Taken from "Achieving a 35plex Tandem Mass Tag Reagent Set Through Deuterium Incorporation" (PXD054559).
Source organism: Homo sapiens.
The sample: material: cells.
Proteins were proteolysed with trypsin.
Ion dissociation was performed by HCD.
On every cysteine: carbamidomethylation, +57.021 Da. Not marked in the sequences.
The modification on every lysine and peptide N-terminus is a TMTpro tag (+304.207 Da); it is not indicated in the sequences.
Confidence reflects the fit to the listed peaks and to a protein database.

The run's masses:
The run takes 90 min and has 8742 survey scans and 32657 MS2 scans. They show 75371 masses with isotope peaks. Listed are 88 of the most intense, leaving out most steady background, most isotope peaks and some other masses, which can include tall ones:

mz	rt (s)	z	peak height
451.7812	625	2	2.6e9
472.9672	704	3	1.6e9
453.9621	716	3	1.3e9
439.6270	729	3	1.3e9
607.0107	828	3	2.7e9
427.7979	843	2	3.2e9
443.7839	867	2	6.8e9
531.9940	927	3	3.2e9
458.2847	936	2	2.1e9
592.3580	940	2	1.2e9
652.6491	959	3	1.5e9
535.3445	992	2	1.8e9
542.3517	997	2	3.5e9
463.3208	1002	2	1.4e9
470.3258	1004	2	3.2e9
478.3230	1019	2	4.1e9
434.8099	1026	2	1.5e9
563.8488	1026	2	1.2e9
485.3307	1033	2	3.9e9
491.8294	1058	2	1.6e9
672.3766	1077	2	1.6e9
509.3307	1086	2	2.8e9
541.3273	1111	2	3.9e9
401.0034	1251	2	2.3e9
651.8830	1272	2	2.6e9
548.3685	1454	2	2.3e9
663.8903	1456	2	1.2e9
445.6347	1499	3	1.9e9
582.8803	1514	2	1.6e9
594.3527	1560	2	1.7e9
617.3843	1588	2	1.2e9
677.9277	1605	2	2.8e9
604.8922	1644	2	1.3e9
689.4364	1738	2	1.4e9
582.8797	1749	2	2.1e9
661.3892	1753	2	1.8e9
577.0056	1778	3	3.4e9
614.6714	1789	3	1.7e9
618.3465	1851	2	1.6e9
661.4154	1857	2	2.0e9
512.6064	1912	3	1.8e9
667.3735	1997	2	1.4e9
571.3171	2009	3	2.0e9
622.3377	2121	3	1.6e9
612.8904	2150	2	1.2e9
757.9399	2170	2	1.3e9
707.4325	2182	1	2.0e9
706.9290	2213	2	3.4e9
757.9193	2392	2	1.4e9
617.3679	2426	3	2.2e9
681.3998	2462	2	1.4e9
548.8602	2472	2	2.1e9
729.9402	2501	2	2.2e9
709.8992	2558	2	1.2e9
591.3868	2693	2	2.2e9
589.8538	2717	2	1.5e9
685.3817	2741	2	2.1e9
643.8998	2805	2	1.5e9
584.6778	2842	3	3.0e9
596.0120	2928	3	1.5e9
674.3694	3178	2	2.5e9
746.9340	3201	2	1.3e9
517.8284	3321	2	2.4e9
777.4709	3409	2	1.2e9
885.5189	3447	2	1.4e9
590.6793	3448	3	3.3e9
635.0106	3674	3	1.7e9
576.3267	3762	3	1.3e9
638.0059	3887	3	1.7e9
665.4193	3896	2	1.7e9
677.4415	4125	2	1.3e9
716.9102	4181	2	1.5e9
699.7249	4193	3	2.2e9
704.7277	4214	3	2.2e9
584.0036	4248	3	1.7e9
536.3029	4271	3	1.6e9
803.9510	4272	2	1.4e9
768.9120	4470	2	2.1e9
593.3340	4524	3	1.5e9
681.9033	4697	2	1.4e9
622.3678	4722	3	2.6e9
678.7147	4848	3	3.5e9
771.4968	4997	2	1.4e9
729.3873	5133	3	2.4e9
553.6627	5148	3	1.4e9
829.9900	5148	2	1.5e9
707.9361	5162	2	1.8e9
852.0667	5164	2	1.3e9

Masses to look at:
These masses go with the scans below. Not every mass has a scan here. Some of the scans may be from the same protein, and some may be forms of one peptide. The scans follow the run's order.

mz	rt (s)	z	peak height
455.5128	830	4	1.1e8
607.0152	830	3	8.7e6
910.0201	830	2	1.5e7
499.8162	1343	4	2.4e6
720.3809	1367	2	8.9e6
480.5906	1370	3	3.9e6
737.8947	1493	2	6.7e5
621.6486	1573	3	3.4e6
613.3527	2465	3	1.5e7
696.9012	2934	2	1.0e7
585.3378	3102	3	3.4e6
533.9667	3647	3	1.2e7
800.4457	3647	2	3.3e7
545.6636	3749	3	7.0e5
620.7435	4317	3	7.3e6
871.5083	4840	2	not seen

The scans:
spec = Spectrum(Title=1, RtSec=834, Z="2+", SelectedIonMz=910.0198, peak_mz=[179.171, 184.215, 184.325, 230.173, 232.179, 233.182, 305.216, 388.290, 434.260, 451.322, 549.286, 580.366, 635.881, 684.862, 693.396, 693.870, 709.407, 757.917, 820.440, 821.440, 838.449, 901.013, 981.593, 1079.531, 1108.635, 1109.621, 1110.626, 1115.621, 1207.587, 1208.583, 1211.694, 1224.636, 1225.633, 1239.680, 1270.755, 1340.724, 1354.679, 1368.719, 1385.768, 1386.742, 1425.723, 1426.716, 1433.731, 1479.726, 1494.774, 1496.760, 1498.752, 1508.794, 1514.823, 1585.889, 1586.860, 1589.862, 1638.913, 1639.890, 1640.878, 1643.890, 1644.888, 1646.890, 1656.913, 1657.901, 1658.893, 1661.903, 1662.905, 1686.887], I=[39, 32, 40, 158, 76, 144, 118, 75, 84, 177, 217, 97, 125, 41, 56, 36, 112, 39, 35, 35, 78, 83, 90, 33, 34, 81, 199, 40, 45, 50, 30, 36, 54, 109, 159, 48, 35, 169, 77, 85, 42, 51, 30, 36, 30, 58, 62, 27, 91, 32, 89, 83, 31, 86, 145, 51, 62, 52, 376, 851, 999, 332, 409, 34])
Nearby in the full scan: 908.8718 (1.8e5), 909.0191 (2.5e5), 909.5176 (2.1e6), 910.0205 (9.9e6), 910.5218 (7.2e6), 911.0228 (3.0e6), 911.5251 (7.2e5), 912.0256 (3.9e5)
Ion assignments:
- 451.322: y1
- 580.366: y2
- 709.407: y3
- 838.449: y4
- 1270.755: y5
- 635.881: y5++
- 1385.768: y6
- 693.396: y6++
- 434.260: b1
- 549.286: b2
- 981.593: b3
- 1110.626: b4
- 1239.680: b5
- 1368.719: b6
- 684.862: b6++
- 820.440: y4-H2O
- 1340.724: a6
- 901.013: precursor-H2O++
- 305.216: intact tag
- 821.440: y4-H2O M+1
Top hit: EDKEEEK, 99%
Protein: Heat shock protein HSP 90-alpha (HSP90AA1, P07900) (or a close relative)

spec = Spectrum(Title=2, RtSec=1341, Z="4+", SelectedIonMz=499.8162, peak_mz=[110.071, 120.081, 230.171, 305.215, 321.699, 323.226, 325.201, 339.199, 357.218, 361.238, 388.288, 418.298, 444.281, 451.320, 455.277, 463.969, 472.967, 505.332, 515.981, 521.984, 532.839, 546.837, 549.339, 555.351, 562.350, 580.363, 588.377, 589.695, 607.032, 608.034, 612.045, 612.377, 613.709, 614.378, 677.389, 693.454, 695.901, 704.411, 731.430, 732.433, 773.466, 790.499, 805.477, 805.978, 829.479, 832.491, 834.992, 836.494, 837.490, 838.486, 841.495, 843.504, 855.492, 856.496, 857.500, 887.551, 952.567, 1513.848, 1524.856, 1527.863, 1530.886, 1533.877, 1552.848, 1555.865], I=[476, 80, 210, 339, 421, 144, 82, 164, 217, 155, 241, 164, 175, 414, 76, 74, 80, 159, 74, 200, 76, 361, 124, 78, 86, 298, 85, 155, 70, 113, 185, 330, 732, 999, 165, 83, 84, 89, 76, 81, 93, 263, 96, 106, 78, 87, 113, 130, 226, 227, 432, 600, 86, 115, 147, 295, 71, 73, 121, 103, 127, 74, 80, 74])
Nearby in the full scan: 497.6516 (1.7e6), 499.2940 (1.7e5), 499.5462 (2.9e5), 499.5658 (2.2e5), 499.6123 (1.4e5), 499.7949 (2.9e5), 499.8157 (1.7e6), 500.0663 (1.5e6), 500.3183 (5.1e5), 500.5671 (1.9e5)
Ion assignments:
- 451.320: y1
- 580.363: y2
- 693.454: y3
- 790.499: y4
- 887.551: y5
- 444.281: y5++
- 677.389: b3
- 339.199: b3++
- 555.351: b4++
- 472.967: b7+++
- 773.466: b8++
- 515.981: b8+++
- 562.350: y2-H2O
- 546.837: b4-NH3++
- 305.215: intact tag
Top hit: RSEKPPLEK, 99%
Protein: Lysine-specific demethylase 5B (KDM5B, Q9UGL1)

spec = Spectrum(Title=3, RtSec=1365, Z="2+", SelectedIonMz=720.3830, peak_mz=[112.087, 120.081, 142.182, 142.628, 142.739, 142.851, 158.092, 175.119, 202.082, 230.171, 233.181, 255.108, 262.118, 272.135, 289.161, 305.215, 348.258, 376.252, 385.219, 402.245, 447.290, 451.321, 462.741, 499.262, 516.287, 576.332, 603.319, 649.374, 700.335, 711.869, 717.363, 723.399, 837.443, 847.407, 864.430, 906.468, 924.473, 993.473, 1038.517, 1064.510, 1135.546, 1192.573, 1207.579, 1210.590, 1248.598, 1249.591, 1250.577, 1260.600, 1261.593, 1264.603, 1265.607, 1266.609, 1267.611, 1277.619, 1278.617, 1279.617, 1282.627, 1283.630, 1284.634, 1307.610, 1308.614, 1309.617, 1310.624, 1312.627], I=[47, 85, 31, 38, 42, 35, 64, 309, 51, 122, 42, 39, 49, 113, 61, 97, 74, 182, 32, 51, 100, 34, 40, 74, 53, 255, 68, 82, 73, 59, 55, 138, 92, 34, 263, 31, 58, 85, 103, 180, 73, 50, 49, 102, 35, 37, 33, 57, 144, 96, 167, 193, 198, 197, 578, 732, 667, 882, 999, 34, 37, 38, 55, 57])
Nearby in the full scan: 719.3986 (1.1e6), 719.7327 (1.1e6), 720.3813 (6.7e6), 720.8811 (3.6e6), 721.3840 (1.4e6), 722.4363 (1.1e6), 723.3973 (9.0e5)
Ion assignments:
- 175.119: y1
- 289.161: y2
- 402.245: y3
- 516.287: y4
- 603.319: y5
- 717.363: y6
- 864.430: y7
- 993.473: y8
- 1064.510: y9
- 376.252: b1
- 447.290: b2
- 576.332: b3
- 723.399: b4
- 837.443: b5
- 924.473: b6
- 1038.517: b7
- 158.092: y1-NH3
- 272.135: y2-NH3
- 385.219: y3-NH3
- 499.262: y4-NH3
- 700.335: y6-NH3
- 847.407: y7-NH3
- 906.468: b6-H2O
- 348.258: a1
- 711.869: precursor-NH3++
- 112.087: Imm-R-NH3
- 120.081: Imm-F
- 305.215: intact tag
Top hit: AAEFNSNLNR, 99%
Protein: PHD finger protein 10 (PHF10, Q8WUB8)

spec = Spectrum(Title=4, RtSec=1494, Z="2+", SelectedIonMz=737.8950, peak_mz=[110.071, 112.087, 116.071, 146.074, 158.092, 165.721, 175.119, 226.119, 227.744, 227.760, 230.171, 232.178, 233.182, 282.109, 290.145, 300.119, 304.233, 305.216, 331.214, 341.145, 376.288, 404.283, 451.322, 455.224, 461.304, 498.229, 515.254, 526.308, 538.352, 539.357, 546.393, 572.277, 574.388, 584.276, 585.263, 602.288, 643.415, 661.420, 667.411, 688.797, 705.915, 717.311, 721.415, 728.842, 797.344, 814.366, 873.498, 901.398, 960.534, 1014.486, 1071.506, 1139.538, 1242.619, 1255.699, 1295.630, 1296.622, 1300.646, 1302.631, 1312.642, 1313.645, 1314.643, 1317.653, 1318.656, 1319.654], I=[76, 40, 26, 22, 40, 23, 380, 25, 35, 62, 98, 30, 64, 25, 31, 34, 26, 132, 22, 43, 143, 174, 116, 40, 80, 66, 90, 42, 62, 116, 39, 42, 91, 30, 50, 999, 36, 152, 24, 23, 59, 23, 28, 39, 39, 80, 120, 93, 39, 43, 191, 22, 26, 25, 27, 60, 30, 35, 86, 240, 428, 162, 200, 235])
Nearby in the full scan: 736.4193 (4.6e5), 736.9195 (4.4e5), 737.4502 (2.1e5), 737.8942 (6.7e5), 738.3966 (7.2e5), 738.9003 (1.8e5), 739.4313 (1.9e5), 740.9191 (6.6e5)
Ion assignments:
- 175.119: y1
- 290.145: y2
- 515.254: y5
- 602.288: y6
- 717.311: y7
- 814.366: y8
- 901.398: y9
- 1014.486: y10
- 1071.506: y11
- 404.283: b1
- 461.304: b2
- 574.388: b3
- 661.420: b4
- 873.498: b6
- 960.534: b7
- 158.092: y1-NH3
- 498.229: y5-NH3
- 584.276: y6-H2O
- 585.263: y6-NH3
- 797.344: y8-NH3
- 643.415: b4-H2O
- 376.288: a1
- 546.393: a3
- 226.119: int(PAG)
- 282.109: int(SPD-H2O)
- 300.119: int(SPD)
- 341.145: int(PAGD)
- 112.087: Imm-R-NH3
- 305.216: intact tag
Top hit: VGLSPDSPAGDR, 99%
Protein: Caskin-2 (CASKIN2, Q8WXE0)

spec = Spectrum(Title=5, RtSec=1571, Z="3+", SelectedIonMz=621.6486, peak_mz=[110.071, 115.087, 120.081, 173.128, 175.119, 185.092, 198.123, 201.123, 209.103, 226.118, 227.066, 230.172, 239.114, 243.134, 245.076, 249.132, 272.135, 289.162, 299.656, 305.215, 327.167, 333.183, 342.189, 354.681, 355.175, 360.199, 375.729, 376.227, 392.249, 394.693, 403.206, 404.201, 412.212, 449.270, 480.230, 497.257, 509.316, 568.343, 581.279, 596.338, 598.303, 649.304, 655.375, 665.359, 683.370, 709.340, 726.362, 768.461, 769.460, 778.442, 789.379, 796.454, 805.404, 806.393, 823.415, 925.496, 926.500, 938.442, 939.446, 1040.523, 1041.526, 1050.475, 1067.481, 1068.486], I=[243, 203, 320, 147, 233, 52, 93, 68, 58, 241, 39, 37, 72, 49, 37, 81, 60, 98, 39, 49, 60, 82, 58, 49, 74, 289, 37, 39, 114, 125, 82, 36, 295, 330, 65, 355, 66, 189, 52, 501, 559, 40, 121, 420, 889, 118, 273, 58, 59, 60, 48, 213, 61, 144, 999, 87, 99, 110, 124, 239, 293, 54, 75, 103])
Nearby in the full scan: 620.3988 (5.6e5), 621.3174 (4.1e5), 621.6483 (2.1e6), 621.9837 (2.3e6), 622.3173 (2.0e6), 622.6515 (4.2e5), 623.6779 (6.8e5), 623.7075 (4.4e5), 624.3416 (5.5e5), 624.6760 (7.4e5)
Ion assignments:
- 175.119: y1
- 289.162: y2
- 360.199: y3
- 497.257: y4
- 249.132: y4++
- 598.303: y5
- 299.656: y5++
- 726.362: y6
- 823.415: y7
- 412.212: y7++
- 938.442: y8
- 1067.481: y9
- 392.249: b1
- 449.270: b2
- 596.338: b3
- 683.370: b4
- 796.454: b5
- 925.496: b6
- 1040.523: b7
- 272.135: y2-NH3
- 342.189: y3-H2O
- 480.230: y4-NH3
- 581.279: y5-NH3
- 709.340: y6-NH3
- 354.681: y6-H2O++
- 355.175: y6-NH3++
- 805.404: y7-H2O
- 806.393: y7-NH3
- 403.206: y7-H2O++
- 665.359: b4-H2O
- 778.442: b5-H2O
- 568.343: a3
- 655.375: a4
- 768.461: a5
- 173.128: int(SL-CO)
- 198.123: int(PQ-CO)
- 201.123: int(SL)
- 209.103: int(HA)
- 226.118: int(PQ)
- 227.066: int(ED-H2O)
- 239.114: int(TH)
- 243.134: int(LE)
- 245.076: int(ED)
- 327.167: int(PQT)
- 649.304: int(PQTHAN)
- 110.071: Imm-H
- 120.081: Imm-F
- 305.215: intact tag
- 926.500: b6 M+1
- 939.446: y8 M+1
- 1041.526: b7 M+1
Top hit: SGFSLEDPQTHANR, 99%
Protein: Heat shock protein HSP 90-alpha (HSP90AA1, P07900)

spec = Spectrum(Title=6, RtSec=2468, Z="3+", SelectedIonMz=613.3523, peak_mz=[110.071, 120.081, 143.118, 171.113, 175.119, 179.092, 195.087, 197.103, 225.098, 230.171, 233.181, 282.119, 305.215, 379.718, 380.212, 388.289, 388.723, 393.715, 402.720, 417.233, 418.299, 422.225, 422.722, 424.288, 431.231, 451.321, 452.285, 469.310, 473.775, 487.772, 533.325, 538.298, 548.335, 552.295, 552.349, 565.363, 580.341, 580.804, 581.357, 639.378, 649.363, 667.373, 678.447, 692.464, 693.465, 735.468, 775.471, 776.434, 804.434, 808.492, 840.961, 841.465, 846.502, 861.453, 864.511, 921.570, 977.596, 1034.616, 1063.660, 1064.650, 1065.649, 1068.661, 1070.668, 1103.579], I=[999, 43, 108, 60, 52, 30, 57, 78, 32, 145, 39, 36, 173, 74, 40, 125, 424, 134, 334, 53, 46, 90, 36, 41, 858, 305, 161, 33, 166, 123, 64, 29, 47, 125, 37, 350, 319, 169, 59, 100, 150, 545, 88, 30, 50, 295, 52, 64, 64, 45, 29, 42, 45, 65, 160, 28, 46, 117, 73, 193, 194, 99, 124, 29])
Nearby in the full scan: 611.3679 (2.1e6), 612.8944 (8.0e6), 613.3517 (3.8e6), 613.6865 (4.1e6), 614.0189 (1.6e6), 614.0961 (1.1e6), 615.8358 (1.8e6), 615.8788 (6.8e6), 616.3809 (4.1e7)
Ion assignments:
- 451.321: y1
- 565.363: y2
- 678.447: y3
- 735.468: y4
- 864.511: y5
- 977.596: y6
- 1034.616: y7
- 452.285: b1
- 580.341: b2
- 667.373: b3
- 804.434: b4
- 402.720: b4++
- 861.453: b5
- 431.231: b5++
- 487.772: b6++
- 1103.579: b7
- 552.295: b7++
- 580.804: b8++
- 548.335: y2-NH3
- 846.502: y5-H2O
- 649.363: b3-H2O
- 393.715: b4-H2O++
- 422.225: b5-H2O++
- 422.722: b5-NH3++
- 424.288: a1
- 552.349: a2
- 639.378: a3
- 776.434: a4
- 143.118: int(GL-CO)
- 171.113: int(GL)
- 195.087: int(HG)
- 197.103: int(SH-CO)
- 225.098: int(SH)
- 282.119: int(SHG)
- 110.071: Imm-H
- 120.081: Imm-F
- 305.215: intact tag
Top hit: FQSHGLEGLNK, 99%
Protein: Asparagine synthetase domain-containing protein 1 (ASNSD1, Q9NWL6)

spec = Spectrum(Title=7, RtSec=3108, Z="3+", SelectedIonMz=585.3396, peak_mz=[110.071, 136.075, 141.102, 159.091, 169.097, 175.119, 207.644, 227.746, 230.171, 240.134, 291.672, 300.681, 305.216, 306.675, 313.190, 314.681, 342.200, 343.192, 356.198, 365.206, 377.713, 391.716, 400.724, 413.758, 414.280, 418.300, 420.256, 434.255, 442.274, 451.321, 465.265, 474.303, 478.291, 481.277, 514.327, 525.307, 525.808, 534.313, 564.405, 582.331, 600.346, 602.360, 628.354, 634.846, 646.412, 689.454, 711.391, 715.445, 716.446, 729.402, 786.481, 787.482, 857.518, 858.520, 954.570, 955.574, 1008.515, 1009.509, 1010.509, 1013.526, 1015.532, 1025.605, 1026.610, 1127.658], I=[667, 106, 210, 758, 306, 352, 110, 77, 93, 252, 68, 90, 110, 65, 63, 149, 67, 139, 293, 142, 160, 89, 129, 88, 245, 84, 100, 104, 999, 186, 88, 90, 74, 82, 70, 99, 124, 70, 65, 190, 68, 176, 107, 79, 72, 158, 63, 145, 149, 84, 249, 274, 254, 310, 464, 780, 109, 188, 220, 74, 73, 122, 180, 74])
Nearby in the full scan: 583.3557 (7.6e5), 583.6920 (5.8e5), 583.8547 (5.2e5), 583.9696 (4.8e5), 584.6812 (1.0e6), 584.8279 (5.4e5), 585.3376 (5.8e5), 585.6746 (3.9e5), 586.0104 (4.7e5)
Ion assignments:
- 175.119: y1
- 474.303: y4
- 602.360: y5
- 715.445: y6
- 786.481: y7
- 857.518: y8
- 954.570: y9
- 1025.605: y10
- 442.274: b1
- 628.354: b2
- 314.681: b2++
- 729.402: b3
- 365.206: b3++
- 400.724: b4++
- 420.256: y8-H2O++
- 711.391: b3-H2O
- 356.198: b3-H2O++
- 391.716: b4-H2O++
- 414.280: a1
- 141.102: int(AP-CO)
- 169.097: int(AP)
- 240.134: int(APA)
- 481.277: int(PAALQ)
- 110.071: Imm-H
- 159.091: Imm-W
- 305.216: intact tag
Top hit: HWTAPAALQVTVR, 99%
Protein: Pyruvate dehydrogenase E1 component subunit beta, mitochondrial (PDHB, P11177)

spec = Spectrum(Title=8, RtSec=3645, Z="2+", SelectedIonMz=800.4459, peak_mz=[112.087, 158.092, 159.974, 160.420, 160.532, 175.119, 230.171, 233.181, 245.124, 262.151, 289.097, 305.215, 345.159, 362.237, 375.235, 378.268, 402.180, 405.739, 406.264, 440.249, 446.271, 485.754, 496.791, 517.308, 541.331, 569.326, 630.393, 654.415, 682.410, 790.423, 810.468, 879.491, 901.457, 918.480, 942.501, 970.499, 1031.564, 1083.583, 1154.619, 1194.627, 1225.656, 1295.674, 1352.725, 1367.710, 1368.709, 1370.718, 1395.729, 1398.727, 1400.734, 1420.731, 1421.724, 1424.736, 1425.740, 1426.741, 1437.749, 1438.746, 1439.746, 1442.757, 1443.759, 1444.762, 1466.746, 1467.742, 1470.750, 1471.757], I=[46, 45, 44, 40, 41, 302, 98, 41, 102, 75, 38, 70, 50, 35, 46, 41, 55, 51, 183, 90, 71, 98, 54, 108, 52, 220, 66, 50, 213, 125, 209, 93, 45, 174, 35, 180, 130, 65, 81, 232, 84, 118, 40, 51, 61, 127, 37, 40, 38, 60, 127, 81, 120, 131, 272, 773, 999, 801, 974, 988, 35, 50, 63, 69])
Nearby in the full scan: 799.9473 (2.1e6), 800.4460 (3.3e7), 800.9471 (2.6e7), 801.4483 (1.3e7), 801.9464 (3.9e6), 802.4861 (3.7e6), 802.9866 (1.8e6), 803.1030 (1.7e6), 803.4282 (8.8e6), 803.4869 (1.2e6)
Ion assignments:
- 175.119: y1
- 262.151: y2
- 375.235: y3
- 446.271: y4
- 517.308: y5
- 630.393: y6
- 790.423: y7
- 918.480: y8
- 1031.564: y9
- 1194.627: y10
- 406.264: b1
- 569.326: b2
- 682.410: b3
- 810.468: b4
- 970.499: b5
- 1083.583: b6
- 1154.619: b7
- 1225.656: b8
- 158.092: y1-NH3
- 245.124: y2-NH3
- 901.457: y8-NH3
- 378.268: a1
- 541.331: a2
- 654.415: a3
- 942.501: a5
- 345.159: int(CIA)
- 402.180: int(IQC)
- 112.087: Imm-R-NH3
- 305.215: intact tag
Top hit: TYIQCIAAISR, 99%
Protein: Cullin-associated NEDD8-dissociated protein 1 (CAND1, Q86VP6)

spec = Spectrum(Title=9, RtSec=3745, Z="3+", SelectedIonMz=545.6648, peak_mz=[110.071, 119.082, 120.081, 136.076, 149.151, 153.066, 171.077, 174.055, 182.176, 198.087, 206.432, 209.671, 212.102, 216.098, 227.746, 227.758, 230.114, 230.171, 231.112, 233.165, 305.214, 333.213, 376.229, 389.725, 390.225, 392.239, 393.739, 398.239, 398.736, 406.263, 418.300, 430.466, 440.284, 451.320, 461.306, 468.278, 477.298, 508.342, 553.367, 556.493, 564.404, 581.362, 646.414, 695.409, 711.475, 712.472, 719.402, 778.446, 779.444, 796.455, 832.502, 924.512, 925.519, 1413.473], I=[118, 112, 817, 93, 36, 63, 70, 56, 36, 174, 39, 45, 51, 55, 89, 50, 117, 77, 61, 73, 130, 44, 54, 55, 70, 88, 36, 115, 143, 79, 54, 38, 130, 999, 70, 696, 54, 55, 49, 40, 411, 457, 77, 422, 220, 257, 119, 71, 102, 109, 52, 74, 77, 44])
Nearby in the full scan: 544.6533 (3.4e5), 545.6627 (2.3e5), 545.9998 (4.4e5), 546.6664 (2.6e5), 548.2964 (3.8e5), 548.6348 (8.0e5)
Ion assignments:
- 451.320: y1
- 564.404: y2
- 711.475: y3
- 468.278: b1
- 581.362: b2
- 695.409: b3
- 796.455: b4
- 924.512: b5
- 778.446: b4-H2O
- 440.284: a1
- 553.367: a2
- 198.087: int(NT-H2O)
- 212.102: int(TQ-H2O)
- 216.098: int(NT)
- 230.114: int(TQ)
- 120.081: Imm-F
- 136.076: Imm-Y
- 305.214: intact tag
- 925.519: b5 M+1
Top hit: YLNTQFIK, 99%
Protein: Cullin-2 (CUL2, Q13617)

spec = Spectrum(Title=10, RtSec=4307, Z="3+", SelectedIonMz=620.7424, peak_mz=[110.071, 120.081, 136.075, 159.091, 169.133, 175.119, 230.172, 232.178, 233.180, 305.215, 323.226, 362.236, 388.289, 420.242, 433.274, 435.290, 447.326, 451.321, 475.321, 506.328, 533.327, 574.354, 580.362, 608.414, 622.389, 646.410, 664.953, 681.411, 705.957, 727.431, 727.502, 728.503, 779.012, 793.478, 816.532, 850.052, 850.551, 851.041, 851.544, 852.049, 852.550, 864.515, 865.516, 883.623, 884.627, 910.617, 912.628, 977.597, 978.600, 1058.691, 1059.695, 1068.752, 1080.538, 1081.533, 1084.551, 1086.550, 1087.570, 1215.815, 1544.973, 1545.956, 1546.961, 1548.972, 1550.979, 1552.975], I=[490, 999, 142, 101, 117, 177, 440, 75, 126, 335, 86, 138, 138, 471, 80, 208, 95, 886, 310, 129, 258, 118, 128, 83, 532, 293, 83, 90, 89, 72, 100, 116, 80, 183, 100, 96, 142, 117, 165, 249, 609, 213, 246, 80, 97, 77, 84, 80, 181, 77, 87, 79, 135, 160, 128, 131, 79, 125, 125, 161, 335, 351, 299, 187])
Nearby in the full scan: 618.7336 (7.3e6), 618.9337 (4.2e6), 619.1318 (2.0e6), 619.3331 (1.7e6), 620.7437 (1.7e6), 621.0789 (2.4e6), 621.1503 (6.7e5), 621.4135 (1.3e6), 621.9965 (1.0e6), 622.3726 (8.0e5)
Ion assignments:
- 451.321: y1
- 883.623: y2
- 420.242: b1
- 533.327: b2
- 646.410: b3
- 793.478: b4
- 864.515: b5
- 977.597: b6
- 120.081: Imm-F
- 305.215: intact tag
Top hit: DIIFAIKK, 99%
Protein: Pyruvate dehydrogenase E1 component subunit beta, mitochondrial (PDHB, P11177)

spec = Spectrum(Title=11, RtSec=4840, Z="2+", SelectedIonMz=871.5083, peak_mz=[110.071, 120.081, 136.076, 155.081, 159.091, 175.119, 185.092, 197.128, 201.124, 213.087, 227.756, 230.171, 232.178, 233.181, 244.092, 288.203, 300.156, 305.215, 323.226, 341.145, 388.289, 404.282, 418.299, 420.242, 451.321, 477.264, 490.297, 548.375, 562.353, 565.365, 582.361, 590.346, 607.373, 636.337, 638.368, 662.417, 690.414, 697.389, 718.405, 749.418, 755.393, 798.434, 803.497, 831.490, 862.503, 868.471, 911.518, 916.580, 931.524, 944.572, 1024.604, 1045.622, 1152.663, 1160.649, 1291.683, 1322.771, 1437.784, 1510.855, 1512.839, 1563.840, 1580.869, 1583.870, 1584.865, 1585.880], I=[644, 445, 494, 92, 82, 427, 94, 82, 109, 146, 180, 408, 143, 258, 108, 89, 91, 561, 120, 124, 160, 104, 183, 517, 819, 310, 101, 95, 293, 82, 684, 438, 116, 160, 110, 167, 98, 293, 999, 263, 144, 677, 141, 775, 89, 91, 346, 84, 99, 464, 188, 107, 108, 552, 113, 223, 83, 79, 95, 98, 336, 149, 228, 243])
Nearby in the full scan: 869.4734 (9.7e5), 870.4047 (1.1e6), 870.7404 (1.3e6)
Ion assignments:
- 451.321: y1
- 582.361: y2
- 697.389: y3
- 798.434: y4
- 911.518: y5
- 1024.604: y6
- 1152.663: y7
- 1322.771: y9
- 420.242: b1
- 477.264: b2
- 590.346: b3
- 718.405: b4
- 831.490: b5
- 944.572: b6
- 1045.622: b7
- 1160.649: b8
- 1291.683: b9
- 562.353: a3
- 690.414: a4
- 803.497: a5
- 916.580: a6
- 862.503: precursor-H2O++
- 305.215: intact tag
Top hit: DGLQLLTDMK, 99%
Protein: Pentatricopeptide repeat-containing protein 1, mitochondrial (PTCD1, O75127)

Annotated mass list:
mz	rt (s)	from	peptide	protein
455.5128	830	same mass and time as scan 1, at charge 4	EDKEEEK	HSP90AA1 (or a close relative)
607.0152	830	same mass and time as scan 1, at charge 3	EDKEEEK	HSP90AA1 (or a close relative)
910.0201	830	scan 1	EDKEEEK	HSP90AA1 (or a close relative)
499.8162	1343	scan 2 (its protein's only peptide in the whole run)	RSEKPPLEK	KDM5B (rests on one peptide)
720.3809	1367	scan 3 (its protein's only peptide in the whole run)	AAEFNSNLNR	PHF10 (rests on one peptide)
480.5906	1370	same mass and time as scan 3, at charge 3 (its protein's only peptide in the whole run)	AAEFNSNLNR	PHF10 (rests on one peptide)
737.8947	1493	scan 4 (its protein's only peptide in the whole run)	VGLSPDSPAGDR	CASKIN2 (rests on one peptide)
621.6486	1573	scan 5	SGFSLEDPQTHANR	HSP90AA1
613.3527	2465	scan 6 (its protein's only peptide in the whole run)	FQSHGLEGLNK	ASNSD1 (rests on one peptide)
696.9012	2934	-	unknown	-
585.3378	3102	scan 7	HWTAPAALQVTVR	PDHB
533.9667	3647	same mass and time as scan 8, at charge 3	TYIQCIAAISR	CAND1
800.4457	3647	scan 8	TYIQCIAAISR	CAND1
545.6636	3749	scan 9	YLNTQFIK	CUL2
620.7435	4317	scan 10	DIIFAIKK	PDHB
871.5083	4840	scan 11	DGLQLLTDMK	PTCD1

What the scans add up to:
- Scans 1 and 5: 2 peptides of Heat shock protein HSP 90-alpha (HSP90AA1, P07900). These scans cover residues 239-245 and 674-687 of its 732 residues. 1 of the peptides could also come from a close relative.
- Scans 7 and 10: 2 peptides of Pyruvate dehydrogenase E1 component subunit beta, mitochondrial (PDHB, P11177). These scans cover residues 24-36 and 348-355 of its 359 residues.